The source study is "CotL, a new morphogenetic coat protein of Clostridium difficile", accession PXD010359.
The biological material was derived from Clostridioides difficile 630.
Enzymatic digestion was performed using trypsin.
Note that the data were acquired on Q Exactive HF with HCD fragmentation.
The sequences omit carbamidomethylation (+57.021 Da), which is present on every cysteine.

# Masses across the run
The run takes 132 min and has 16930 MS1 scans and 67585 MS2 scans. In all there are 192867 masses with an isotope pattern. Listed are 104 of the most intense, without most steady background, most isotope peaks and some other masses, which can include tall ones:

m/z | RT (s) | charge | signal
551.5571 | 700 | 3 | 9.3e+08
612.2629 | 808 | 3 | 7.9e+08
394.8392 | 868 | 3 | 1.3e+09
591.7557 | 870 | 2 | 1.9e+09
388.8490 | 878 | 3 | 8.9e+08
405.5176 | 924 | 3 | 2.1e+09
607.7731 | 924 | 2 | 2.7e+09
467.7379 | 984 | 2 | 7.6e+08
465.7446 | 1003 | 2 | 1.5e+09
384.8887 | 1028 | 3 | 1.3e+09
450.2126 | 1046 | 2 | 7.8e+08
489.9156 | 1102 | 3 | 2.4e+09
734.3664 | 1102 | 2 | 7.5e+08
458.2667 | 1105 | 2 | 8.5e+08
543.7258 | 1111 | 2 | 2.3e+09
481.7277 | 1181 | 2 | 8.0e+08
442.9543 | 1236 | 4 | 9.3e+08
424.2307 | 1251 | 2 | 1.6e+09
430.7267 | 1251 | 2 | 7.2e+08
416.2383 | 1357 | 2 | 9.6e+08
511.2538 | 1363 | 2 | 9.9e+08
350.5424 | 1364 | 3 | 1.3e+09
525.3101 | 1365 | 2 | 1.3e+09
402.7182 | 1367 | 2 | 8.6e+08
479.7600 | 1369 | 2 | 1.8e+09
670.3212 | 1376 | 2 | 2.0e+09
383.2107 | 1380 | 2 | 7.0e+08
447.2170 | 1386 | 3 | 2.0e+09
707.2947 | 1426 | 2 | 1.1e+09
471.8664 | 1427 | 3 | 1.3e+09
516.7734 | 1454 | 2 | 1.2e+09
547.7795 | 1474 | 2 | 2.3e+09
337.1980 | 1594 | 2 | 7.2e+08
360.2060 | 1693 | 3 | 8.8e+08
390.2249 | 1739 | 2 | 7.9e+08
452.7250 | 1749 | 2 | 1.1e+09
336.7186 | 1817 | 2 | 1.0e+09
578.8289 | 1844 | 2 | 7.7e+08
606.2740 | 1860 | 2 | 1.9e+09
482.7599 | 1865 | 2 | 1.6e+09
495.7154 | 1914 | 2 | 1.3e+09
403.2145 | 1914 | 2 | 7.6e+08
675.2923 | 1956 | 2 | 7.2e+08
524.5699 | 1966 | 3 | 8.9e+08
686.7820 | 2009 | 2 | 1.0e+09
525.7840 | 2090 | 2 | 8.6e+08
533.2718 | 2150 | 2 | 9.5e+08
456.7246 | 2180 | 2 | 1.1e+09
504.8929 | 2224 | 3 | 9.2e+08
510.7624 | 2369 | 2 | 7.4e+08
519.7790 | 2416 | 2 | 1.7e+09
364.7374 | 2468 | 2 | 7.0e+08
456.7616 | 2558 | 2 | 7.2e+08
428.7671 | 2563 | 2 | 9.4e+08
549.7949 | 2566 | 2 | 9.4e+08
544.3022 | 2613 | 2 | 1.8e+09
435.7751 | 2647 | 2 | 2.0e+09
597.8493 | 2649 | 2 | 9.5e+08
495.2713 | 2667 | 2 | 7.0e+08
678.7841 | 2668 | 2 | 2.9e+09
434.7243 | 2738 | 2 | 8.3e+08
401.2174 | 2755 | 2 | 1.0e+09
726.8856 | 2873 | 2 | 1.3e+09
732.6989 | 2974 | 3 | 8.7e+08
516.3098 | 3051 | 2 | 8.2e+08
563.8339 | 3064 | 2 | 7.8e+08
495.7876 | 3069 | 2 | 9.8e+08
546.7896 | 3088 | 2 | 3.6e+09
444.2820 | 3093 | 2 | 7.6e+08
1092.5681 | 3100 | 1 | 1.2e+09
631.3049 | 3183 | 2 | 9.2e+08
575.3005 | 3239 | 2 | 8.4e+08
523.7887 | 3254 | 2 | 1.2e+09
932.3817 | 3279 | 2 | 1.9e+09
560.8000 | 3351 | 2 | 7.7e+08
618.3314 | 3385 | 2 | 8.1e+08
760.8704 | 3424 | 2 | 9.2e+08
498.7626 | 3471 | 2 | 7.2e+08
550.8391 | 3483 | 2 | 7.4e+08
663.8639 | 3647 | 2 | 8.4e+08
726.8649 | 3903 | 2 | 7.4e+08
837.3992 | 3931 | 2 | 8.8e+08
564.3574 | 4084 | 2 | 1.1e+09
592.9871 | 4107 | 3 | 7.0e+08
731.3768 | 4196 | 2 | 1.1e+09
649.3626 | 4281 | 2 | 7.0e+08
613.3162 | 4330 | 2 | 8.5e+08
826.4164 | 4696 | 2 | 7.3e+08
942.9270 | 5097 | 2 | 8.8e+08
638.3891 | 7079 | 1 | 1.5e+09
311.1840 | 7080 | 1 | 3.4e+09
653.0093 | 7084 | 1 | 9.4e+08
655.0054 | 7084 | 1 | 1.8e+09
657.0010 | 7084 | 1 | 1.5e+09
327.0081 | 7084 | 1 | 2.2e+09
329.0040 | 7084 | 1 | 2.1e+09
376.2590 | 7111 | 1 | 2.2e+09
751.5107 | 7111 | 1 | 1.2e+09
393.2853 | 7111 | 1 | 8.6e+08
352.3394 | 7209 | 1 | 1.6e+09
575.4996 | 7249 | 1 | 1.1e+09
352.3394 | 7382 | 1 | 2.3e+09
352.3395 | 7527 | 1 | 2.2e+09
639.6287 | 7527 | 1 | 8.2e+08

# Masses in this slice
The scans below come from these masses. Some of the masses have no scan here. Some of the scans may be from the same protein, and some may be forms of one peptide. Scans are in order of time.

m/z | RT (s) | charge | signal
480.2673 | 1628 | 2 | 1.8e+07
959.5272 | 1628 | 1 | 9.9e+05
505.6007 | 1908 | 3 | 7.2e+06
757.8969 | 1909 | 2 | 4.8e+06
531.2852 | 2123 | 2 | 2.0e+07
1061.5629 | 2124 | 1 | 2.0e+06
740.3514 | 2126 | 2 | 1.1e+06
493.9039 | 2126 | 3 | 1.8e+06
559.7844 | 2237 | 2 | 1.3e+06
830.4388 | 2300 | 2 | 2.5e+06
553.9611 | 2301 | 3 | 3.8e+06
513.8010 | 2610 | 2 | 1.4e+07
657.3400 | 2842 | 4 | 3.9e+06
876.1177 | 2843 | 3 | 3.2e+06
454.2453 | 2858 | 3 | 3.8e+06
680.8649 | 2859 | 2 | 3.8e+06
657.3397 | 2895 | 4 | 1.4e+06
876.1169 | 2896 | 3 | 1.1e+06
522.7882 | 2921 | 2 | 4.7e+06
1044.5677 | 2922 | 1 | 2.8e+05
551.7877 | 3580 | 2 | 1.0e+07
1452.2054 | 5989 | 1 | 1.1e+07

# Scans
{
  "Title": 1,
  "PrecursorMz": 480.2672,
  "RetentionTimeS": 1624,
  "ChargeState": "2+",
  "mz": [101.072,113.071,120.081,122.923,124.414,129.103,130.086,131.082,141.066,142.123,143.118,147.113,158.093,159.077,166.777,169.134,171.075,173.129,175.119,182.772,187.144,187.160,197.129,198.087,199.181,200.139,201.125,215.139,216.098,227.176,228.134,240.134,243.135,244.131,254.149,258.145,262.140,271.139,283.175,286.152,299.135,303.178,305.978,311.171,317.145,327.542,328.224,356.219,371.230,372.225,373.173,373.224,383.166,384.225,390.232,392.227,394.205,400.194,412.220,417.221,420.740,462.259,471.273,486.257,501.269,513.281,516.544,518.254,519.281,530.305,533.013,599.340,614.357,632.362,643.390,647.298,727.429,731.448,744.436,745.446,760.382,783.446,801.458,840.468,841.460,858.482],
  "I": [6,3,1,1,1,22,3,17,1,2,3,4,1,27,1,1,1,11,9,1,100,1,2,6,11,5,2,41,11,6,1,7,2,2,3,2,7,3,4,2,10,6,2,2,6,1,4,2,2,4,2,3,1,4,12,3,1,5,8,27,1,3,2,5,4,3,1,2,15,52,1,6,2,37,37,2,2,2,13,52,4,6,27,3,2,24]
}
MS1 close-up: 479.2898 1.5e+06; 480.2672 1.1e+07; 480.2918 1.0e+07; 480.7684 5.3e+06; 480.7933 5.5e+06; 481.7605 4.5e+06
Hits:
* TGGTLLNQR 99%
From: Trans-4-hydroxy-L-proline dehydratase (pflD, A0A031WDE4)
Peaks accounted for: {"immonium Q": 101.07, "a2": 131.08, "b2-H2O": 141.07, "y1-NH3": 158.09, "b2": 159.08, "y1": 175.12, "internal TL-CO": 187.14, "internal TL-H2O": 197.13, "b3-H2O": 198.09, "internal LL-CO": 199.18, "internal LN-CO": 200.14, "internal TL": 215.14, "b3": 216.10, "internal LL": 227.18, "internal LN": 228.13, "y2-NH3": 286.15, "b4-H2O": 299.14, "y2": 303.18, "b4": 317.15, "internal TLL": 328.22, "y7-H2O^2": 392.23, "y3-NH3": 400.19, "b5-H2O": 412.22, "y3": 417.22, "y8-H2O^2": 420.74, "y4-NH3": 513.28, "y4": 530.31, "y5": 643.39, "y6": 744.44, "y7-H2O": 783.45, "y7": 801.46, "y8-H2O": 840.47, "y8-NH3": 841.46, "y8": 858.48}

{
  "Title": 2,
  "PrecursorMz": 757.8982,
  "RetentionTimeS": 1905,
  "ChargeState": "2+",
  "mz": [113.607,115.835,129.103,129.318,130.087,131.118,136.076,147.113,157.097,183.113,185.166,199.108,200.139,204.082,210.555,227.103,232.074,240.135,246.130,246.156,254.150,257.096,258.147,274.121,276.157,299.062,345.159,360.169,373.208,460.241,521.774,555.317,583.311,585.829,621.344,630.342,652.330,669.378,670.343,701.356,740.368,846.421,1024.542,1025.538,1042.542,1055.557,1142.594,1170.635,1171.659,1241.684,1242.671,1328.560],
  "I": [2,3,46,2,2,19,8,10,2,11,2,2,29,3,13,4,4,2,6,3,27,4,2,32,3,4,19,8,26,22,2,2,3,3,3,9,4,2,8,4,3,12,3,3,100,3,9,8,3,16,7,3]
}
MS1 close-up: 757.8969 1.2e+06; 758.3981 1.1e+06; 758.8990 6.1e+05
Hits:
* LCAKPVSEGISPEK 99%
From: Trans-4-hydroxy-L-proline dehydratase (pflD, A0A031WDE4)
Peaks accounted for: {"y1-H2O": 129.10, "y1-NH3": 130.09, "y1": 147.11, "internal PE-CO": 199.11, "internal AK": 200.14, "internal CA-CO": 204.08, "internal PE": 227.10, "internal CA": 232.07, "a2": 246.13, "y2-H2O": 258.15, "b2": 274.12, "y2": 276.16, "b3": 345.16, "internal CAK": 360.17, "y3": 373.21, "y4": 460.24, "y10^2": 521.77, "y5-H2O": 555.32, "internal PVSEGI": 583.31, "y11^2": 585.83, "y12^2": 621.34, "y6": 630.34, "b6": 669.38, "y13^2": 701.36, "y8": 846.42, "y10-H2O": 1024.54, "y10-H2O isotope": 1025.54, "y10": 1042.54, "b10": 1055.56, "b11": 1142.59, "y11": 1170.64, "y12": 1241.68}

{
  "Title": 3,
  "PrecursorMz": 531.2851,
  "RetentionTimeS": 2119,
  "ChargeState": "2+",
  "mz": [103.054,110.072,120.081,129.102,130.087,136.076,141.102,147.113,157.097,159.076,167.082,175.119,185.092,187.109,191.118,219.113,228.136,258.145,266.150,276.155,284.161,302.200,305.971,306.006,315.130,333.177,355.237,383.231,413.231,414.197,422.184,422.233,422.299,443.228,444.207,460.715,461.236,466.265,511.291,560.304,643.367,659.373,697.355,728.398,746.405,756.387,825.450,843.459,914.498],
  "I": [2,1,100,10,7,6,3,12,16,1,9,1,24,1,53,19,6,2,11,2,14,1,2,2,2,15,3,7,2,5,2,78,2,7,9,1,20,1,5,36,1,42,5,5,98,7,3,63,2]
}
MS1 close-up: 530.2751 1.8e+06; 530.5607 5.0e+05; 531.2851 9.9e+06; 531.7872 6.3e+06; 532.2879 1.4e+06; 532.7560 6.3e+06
Hits:
* FAPSVVQGEK 99%
From: Trans-4-hydroxy-L-proline dehydratase (pflD, A0A031WDE4)
Peaks accounted for: {"immonium F": 120.08, "y1-H2O": 129.10, "y1-NH3": 130.09, "y1": 147.11, "internal PS-CO": 157.10, "internal PS-H2O": 167.08, "internal PS": 185.09, "internal SV": 187.11, "a2": 191.12, "b2": 219.11, "internal VQ": 228.14, "y2-H2O": 258.15, "internal PSV-H2O": 266.15, "y2": 276.16, "internal PSV": 284.16, "internal QGE": 315.13, "y3": 333.18, "internal PSVV": 383.23, "y8-H2O^2": 413.23, "internal VQGE": 414.20, "y8^2": 422.23, "y4-H2O": 443.23, "y4-NH3": 444.21, "y4": 461.24, "internal PSVVQ": 511.29, "y5": 560.30, "y6": 659.37, "y7-H2O": 728.40, "y7": 746.41, "y8-H2O": 825.45, "y8": 843.46, "y9": 914.50}

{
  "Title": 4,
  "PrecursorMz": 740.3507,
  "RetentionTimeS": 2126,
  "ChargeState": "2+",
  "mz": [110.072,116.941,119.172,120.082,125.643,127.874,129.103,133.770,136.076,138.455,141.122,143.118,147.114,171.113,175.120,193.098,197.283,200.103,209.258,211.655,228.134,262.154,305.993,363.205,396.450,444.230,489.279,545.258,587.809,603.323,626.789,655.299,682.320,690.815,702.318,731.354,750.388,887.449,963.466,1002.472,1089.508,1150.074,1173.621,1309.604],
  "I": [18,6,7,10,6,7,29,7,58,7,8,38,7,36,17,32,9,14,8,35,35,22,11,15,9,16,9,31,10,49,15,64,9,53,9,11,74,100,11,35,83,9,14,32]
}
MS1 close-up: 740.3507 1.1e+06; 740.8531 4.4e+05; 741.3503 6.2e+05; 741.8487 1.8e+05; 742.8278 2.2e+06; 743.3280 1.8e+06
Hits:
* VAGYSDHFNNLSR 99%
From: Trans-4-hydroxy-L-proline dehydratase (pflD, A0A031WDE4)
Peaks accounted for: {"immonium H": 110.07, "immonium F": 120.08, "immonium Y": 136.08, "a2": 143.12, "b2": 171.11, "y1": 175.12, "b3": 228.13, "y2": 262.15, "y7^2": 444.23, "y4": 489.28, "y9^2": 545.26, "y5": 603.32, "y10^2": 626.79, "y11^2": 655.30, "y12^2": 690.82, "precursor-H2O^2": 731.35, "y6": 750.39, "y7": 887.45, "y8": 1002.47, "y9": 1089.51, "y11": 1309.60}

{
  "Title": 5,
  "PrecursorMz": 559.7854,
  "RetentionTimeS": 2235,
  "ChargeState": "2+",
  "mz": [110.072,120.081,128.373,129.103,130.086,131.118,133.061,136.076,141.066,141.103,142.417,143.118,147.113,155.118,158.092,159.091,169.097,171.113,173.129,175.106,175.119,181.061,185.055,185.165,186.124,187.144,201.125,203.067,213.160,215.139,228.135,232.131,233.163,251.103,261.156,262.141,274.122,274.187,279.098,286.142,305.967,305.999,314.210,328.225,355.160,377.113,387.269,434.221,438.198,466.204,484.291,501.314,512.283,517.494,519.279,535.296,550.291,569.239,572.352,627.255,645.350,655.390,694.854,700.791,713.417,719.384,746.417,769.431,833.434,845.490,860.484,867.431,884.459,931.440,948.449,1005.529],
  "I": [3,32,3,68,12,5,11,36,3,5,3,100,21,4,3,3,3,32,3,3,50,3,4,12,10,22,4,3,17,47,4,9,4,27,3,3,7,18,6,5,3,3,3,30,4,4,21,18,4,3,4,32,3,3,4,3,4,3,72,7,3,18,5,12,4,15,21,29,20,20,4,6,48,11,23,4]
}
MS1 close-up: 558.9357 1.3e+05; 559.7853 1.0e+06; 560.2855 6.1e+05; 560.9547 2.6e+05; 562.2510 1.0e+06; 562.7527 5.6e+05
Hits:
* GLDNM[+15.9949]ANLVR 99%
From: Trans-4-hydroxy-L-proline dehydratase (pflD, A0A031WDE4)
Peaks accounted for: {"a2": 143.12, "y1-NH3": 158.09, "b2": 171.11, "y1": 175.12, "y2": 274.19, "b3": 286.14, "internal DNM[+15.9949]": 377.11, "y3": 387.27, "y4-NH3": 484.29, "y4": 501.31, "y5": 572.35, "y6-CH4SO": 655.39, "y6": 719.38, "y7-CH4SO": 769.43, "y7": 833.43, "y8-CH4SO": 884.46, "y8-NH3": 931.44, "y8": 948.45}

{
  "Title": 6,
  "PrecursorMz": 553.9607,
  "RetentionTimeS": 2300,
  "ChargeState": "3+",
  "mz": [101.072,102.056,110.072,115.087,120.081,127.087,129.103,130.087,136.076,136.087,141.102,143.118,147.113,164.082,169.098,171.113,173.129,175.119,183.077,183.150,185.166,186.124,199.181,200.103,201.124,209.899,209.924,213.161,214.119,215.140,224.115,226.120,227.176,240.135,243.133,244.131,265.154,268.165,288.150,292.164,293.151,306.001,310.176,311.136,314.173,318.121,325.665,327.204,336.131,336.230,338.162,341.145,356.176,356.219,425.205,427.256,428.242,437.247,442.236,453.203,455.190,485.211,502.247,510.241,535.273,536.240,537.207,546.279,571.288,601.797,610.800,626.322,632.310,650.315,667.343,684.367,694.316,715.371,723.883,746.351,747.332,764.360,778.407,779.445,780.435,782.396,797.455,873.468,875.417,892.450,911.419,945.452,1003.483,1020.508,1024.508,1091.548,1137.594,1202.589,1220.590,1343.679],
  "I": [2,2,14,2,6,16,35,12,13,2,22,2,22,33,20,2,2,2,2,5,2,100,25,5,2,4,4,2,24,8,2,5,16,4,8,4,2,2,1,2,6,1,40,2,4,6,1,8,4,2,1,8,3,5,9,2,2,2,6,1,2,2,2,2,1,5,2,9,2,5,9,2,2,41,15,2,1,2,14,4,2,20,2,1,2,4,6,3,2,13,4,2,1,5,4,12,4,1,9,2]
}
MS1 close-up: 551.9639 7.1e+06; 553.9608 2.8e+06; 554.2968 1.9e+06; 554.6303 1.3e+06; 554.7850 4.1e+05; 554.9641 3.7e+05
Hits:
* NVLLEAQKNPQDYK 99%
From: Trans-4-hydroxy-L-proline dehydratase (pflD, A0A031WDE4)
Peaks accounted for: {"immonium Q": 101.07, "immonium E": 102.06, "y1-H2O": 129.10, "y1-NH3": 130.09, "immonium Y": 136.08, "y1": 147.11, "internal VL-CO": 185.17, "a2": 186.12, "internal LL-CO": 199.18, "internal AQ": 200.10, "internal VL": 213.16, "b2": 214.12, "internal LE-CO": 215.14, "internal PQ": 226.12, "internal LL": 227.18, "internal LE": 243.13, "y2-H2O": 292.16, "y2-NH3": 293.15, "y2": 310.18, "internal LEA": 314.17, "y5^2": 325.67, "b3": 327.20, "internal PQD": 341.15, "internal LLE": 356.22, "y3": 425.21, "internal LLEA": 427.26, "internal NPQD": 455.19, "y8-NH3^2": 502.25, "y4-NH3": 536.24, "y9^2": 546.28, "y10-H2O^2": 601.80, "y10^2": 610.80, "y5-H2O": 632.31, "y5": 650.32, "y11^2": 667.34, "y12-NH3^2": 715.37, "y12^2": 723.88, "y6-H2O": 746.35, "y6-NH3": 747.33, "y6": 764.36, "y7": 892.45, "y8-NH3": 1003.48, "y8": 1020.51, "y9": 1091.55, "y10-H2O": 1202.59, "y10": 1220.59}

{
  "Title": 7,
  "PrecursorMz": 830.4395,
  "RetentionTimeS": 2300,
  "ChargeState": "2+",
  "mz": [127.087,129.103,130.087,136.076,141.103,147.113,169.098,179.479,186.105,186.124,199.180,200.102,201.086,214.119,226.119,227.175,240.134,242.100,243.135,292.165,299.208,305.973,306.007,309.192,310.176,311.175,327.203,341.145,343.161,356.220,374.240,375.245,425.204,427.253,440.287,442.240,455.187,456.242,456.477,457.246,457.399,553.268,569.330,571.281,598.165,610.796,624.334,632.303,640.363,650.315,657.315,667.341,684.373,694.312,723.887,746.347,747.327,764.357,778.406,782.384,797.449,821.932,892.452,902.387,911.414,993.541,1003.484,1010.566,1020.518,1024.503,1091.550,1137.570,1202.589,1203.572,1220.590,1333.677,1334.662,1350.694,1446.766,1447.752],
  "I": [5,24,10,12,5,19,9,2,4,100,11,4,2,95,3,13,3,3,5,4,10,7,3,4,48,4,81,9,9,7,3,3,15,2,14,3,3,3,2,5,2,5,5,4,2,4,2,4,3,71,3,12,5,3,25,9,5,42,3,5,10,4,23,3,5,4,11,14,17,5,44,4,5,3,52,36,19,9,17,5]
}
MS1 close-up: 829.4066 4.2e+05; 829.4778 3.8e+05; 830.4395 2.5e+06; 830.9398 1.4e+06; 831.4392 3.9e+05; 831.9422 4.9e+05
The same neutral mass as scan 6, at another charge and at about the same time. The peaks in common include scan 6's y6, y7, y8, y9, y10, y10^2, y11^2 and y12^2.
Hits:
* NVLLEAQKNPQDYK 99%
From: Trans-4-hydroxy-L-proline dehydratase (pflD, A0A031WDE4)
Peaks accounted for: {"y1-H2O": 129.10, "y1-NH3": 130.09, "immonium Y": 136.08, "y1": 147.11, "a2": 186.12, "internal LL-CO": 199.18, "internal AQ": 200.10, "internal EA": 201.09, "b2": 214.12, "internal PQ": 226.12, "internal LL": 227.18, "internal LE": 243.14, "y2-H2O": 292.17, "a3": 299.21, "b3-H2O": 309.19, "y2": 310.18, "b3": 327.20, "internal PQD": 341.15, "internal LLE": 356.22, "y3": 425.20, "internal LLEA": 427.25, "b4": 440.29, "internal AQKN": 442.24, "internal NPQD": 455.19, "y4": 553.27, "b5": 569.33, "y10^2": 610.80, "y5-H2O": 632.30, "b6": 640.36, "y5": 650.32, "y11^2": 667.34, "y12^2": 723.89, "y6-H2O": 746.35, "y6-NH3": 747.33, "y6": 764.36, "precursor-NH3^2": 821.93, "y7": 892.45, "b9-NH3": 993.54, "y8-NH3": 1003.48, "b9": 1010.57, "y8": 1020.52, "y9": 1091.55, "y10-H2O": 1202.59, "y10-NH3": 1203.57, "y10": 1220.59, "y11": 1333.68, "b12": 1350.69, "y12": 1446.77}

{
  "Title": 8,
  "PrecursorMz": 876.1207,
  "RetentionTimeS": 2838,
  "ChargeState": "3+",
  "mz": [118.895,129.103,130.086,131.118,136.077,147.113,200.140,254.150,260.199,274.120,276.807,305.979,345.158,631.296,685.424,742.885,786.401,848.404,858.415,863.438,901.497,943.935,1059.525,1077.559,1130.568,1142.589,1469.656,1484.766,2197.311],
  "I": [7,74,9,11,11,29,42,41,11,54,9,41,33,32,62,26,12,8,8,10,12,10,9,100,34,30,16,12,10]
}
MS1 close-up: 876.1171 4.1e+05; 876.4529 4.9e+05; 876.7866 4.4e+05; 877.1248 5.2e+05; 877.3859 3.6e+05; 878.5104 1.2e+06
Relative to scan 2, the neutral mass is about 1111.56 Da heavier. Recurring here: scan 2's b2, b3, b11 and y1. Moved by the same mass, divided by the ion's charge: that scan's y3 to 1484.77 (y15 here), y10^2 to 1077.56 (y22^2 here).
Hits:
* LCAKPVSEGISPEKGGDTN[+0.9840]GPTAVIK 90%
From: Trans-4-hydroxy-L-proline dehydratase (pflD, A0A031WDE4)
Peaks accounted for: {"y1-H2O": 129.10, "y1-NH3": 130.09, "y1": 147.11, "internal AK": 200.14, "y2": 260.20, "b2": 274.12, "b3": 345.16, "y7": 685.42, "y15^2": 742.89, "y16^2": 786.40, "b17^2": 863.44, "y9": 901.50, "y22^2": 1077.56, "y12": 1130.57, "b11": 1142.59, "y15": 1484.77}

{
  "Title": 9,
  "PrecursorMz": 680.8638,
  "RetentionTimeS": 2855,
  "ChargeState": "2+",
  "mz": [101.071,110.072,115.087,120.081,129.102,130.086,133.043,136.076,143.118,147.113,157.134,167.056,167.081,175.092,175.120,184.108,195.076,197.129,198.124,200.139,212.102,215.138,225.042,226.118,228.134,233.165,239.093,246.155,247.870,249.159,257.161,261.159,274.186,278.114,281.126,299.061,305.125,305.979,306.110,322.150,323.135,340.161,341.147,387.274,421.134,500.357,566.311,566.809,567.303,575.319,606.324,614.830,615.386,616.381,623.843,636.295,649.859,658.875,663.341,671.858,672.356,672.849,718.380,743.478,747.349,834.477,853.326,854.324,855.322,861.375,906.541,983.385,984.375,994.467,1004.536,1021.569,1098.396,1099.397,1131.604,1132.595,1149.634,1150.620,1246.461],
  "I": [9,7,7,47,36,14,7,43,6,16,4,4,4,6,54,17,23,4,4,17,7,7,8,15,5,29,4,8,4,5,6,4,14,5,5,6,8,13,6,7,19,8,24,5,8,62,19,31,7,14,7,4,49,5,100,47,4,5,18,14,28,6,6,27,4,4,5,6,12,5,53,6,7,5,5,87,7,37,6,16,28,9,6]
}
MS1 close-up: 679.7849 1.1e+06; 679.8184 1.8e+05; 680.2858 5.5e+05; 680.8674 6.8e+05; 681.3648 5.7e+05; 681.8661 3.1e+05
Hits:
* NPQDYKDLIVR 99%
From: Trans-4-hydroxy-L-proline dehydratase (pflD, A0A031WDE4)
Peaks accounted for: {"immonium Q": 101.07, "immonium Y": 136.08, "y1": 175.12, "a2": 184.11, "b2-NH3": 195.08, "internal PQ-CO": 198.12, "b2": 212.10, "internal PQ": 226.12, "y2-NH3": 257.16, "y2": 274.19, "b3-H2O": 322.15, "b3-NH3": 323.14, "b3": 340.16, "internal PQD": 341.15, "y3": 387.27, "y4": 500.36, "y9-H2O^2": 566.31, "y9-NH3^2": 566.81, "y9^2": 575.32, "y10-H2O^2": 614.83, "y5": 615.39, "y10^2": 623.84, "precursor-H2O^2": 671.86, "precursor-NH3^2": 672.36, "y6": 743.48, "b7": 861.38, "y7": 906.54, "y8-NH3": 1004.54, "y8": 1021.57, "y9-H2O": 1131.60, "y9-NH3": 1132.60, "y9": 1149.63}

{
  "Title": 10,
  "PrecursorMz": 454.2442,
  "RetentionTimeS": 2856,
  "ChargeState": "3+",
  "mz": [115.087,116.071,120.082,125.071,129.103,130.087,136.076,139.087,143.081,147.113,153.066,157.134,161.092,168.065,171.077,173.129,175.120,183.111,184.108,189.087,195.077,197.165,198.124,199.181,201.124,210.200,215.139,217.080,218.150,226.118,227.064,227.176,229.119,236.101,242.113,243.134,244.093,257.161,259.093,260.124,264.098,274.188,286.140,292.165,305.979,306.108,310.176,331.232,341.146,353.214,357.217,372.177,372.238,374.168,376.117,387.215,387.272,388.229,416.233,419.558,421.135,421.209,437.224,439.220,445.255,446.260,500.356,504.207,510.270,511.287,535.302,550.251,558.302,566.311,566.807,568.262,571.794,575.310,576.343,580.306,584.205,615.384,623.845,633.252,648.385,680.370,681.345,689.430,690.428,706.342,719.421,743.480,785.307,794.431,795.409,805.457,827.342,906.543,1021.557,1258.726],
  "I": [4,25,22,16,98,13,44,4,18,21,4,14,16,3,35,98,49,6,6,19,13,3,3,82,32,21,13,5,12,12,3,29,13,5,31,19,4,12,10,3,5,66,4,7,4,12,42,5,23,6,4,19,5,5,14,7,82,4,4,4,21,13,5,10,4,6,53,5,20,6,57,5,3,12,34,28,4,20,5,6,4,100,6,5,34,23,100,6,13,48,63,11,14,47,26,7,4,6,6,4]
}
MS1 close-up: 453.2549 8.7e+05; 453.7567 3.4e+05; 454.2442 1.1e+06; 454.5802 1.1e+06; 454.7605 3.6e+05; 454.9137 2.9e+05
Same neutral mass as scan 9, in a different charge state and at about the same time. The peaks in common include that scan's y1, y2, y3, y4, y5, y6, y7 and y10^2.
Hits:
* NPQDYKDLIVR 99%
From: Trans-4-hydroxy-L-proline dehydratase (pflD, A0A031WDE4)
Peaks accounted for: {"immonium Y": 136.08, "y1": 175.12, "a2": 184.11, "b2-NH3": 195.08, "y2-NH3": 257.16, "y2": 274.19, "internal PQD": 341.15, "y6^2": 372.24, "y3": 387.27, "y10^3": 416.23, "y4": 500.36, "internal PQDY": 504.21, "y8^2": 511.29, "y9-H2O^2": 566.31, "y9-NH3^2": 566.81, "y5": 615.38, "y10^2": 623.85, "y6": 743.48, "y7": 906.54}

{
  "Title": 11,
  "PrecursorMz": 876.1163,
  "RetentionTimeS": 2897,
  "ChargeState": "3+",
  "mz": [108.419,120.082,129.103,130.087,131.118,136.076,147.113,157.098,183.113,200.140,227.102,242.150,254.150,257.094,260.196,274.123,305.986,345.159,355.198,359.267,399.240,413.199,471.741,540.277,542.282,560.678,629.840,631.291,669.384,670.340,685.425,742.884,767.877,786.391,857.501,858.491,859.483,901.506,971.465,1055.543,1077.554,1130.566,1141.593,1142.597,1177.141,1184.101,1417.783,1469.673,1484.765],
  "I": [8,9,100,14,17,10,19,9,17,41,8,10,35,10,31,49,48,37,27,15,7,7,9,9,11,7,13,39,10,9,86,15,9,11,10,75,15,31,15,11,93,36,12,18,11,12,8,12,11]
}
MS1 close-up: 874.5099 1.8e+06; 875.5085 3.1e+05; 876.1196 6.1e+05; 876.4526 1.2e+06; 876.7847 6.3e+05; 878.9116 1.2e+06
Same precursor as scan 8. Recurring here: that scan's y2, y7, y9, y12, y15, y15^2, y16^2 and y22^2.
Hits:
* LCAKPVSEGISPEKGGDTN[+0.9840]GPTAVIK 98%
From: Trans-4-hydroxy-L-proline dehydratase (pflD, A0A031WDE4)
Peaks accounted for: {"y1-H2O": 129.10, "y1-NH3": 130.09, "y1": 147.11, "internal AK": 200.14, "internal PE": 227.10, "y2": 260.20, "b2": 274.12, "b3": 345.16, "internal PEK": 355.20, "y3": 359.27, "b9^2": 471.74, "y13^2": 629.84, "b6": 669.38, "y7": 685.43, "y15^2": 742.88, "y16^2": 786.39, "y9": 901.51, "b19^2": 971.47, "b10": 1055.54, "y22^2": 1077.55, "y12": 1130.57, "y23^2": 1141.59, "b11": 1142.60, "b24^2": 1184.10, "y15": 1484.77}

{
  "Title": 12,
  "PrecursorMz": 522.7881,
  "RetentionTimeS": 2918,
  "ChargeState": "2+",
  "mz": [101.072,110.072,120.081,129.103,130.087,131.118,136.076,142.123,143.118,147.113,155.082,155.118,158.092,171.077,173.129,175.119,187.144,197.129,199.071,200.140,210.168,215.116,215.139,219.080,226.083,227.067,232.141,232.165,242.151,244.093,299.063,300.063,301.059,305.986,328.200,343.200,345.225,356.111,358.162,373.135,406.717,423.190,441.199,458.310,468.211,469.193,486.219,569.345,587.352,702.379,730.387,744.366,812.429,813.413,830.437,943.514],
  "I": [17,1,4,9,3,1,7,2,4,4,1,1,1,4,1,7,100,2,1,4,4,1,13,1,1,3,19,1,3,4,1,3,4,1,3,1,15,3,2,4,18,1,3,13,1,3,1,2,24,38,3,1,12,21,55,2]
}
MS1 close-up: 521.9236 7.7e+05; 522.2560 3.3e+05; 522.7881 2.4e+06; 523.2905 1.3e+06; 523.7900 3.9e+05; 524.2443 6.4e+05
Hits:
* TLQDEIIGR 99%
From: Trans-4-hydroxy-L-proline dehydratase (pflD, A0A031WDE4)
Peaks accounted for: {"immonium Q": 101.07, "y1-NH3": 158.09, "y1": 175.12, "a2": 187.14, "b2-H2O": 197.13, "y2-NH3": 215.12, "b2": 215.14, "y2": 232.14, "internal LQ": 242.15, "internal QD": 244.09, "y3-NH3": 328.20, "b3": 343.20, "y3": 345.23, "internal DEI": 358.16, "internal QDE": 373.14, "y7-H2O^2": 406.72, "b4-NH3": 441.20, "y4": 458.31, "internal LQDE": 486.22, "y5-H2O": 569.35, "y5": 587.35, "y6": 702.38, "y7-H2O": 812.43, "y7-NH3": 813.41, "y7": 830.44, "y8": 943.51}

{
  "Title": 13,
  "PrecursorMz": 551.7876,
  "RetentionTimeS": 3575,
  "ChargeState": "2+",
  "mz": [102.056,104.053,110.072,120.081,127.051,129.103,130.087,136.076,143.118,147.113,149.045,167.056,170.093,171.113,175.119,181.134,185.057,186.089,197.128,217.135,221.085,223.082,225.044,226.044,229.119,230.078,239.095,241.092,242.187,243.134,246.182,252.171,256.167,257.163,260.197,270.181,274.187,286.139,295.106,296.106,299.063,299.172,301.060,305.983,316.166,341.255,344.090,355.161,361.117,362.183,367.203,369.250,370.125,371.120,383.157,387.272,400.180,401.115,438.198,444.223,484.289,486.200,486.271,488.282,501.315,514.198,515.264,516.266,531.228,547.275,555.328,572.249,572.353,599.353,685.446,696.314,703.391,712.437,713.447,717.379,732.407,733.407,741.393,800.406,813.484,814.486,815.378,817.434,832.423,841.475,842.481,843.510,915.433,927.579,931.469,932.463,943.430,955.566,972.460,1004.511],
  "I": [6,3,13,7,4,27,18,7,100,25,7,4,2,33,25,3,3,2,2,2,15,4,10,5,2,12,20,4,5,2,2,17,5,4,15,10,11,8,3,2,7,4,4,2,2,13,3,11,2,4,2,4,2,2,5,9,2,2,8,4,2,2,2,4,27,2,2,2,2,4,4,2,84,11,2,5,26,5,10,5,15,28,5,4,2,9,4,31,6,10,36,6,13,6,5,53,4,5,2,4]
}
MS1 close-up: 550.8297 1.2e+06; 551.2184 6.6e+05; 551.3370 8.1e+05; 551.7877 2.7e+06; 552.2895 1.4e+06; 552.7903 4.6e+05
Compared with scan 5, the neutral mass is about 16.00 Da lighter. Recurring here: that scan's b2, b3, y1, y2, y3, y4 and y5. Moved by the same mass: scan 5's y6 to 703.39, y7 to 817.43, y8 to 932.46.
Hits:
* GLDNMANLVR 99%
From: Trans-4-hydroxy-L-proline dehydratase (pflD, A0A031WDE4)
Peaks accounted for: {"immonium M": 104.05, "a2": 143.12, "b2": 171.11, "y1": 175.12, "internal AN": 186.09, "internal LD": 229.12, "internal DN": 230.08, "y2-NH3": 257.16, "y2": 274.19, "b3": 286.14, "internal ANL": 299.17, "internal DNM": 361.12, "b4-NH3": 383.16, "y3": 387.27, "b4": 400.18, "y4-NH3": 484.29, "y4": 501.32, "b5-NH3": 514.20, "b5": 531.23, "y5-NH3": 555.33, "y5": 572.35, "y6": 703.39, "y7-NH3": 800.41, "y7": 817.43, "y8-NH3": 915.43, "y8": 932.46}

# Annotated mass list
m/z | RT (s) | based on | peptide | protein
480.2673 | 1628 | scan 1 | TGGTLLNQR | pflD
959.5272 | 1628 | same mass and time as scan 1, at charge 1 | TGGTLLNQR | pflD
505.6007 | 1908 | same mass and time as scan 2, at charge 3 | LCAKPVSEGISPEK | pflD
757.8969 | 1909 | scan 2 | LCAKPVSEGISPEK | pflD
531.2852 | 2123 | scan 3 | FAPSVVQGEK | pflD
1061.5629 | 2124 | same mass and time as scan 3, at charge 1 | FAPSVVQGEK | pflD
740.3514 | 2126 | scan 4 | VAGYSDHFNNLSR | pflD
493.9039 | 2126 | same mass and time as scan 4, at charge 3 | VAGYSDHFNNLSR | pflD
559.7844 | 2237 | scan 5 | GLDNM[+15.9949]ANLVR | pflD
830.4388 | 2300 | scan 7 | NVLLEAQKNPQDYK | pflD
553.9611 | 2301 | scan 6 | NVLLEAQKNPQDYK | pflD
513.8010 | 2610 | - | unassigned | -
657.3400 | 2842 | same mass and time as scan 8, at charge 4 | LCAKPVSEGISPEKGGDTN[+0.9840]GPTAVIK | pflD
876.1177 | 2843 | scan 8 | LCAKPVSEGISPEKGGDTN[+0.9840]GPTAVIK | pflD
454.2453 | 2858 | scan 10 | NPQDYKDLIVR | pflD
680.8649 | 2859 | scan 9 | NPQDYKDLIVR | pflD
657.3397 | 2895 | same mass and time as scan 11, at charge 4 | LCAKPVSEGISPEKGGDTN[+0.9840]GPTAVIK | pflD
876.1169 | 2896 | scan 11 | LCAKPVSEGISPEKGGDTN[+0.9840]GPTAVIK | pflD
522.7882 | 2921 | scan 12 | TLQDEIIGR | pflD
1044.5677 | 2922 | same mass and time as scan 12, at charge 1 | TLQDEIIGR | pflD
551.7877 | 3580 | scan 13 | GLDNMANLVR | pflD
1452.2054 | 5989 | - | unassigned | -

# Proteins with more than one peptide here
- Scans 1, 2, 3, 4, 5, 6, 7, 8, 9, 10, 11, 12 and 13: 9 peptides of Trans-4-hydroxy-L-proline dehydratase (pflD, A0A031WDE4). These scans cover residues 663-688, 698-726 and 744-784 of its 789 residues.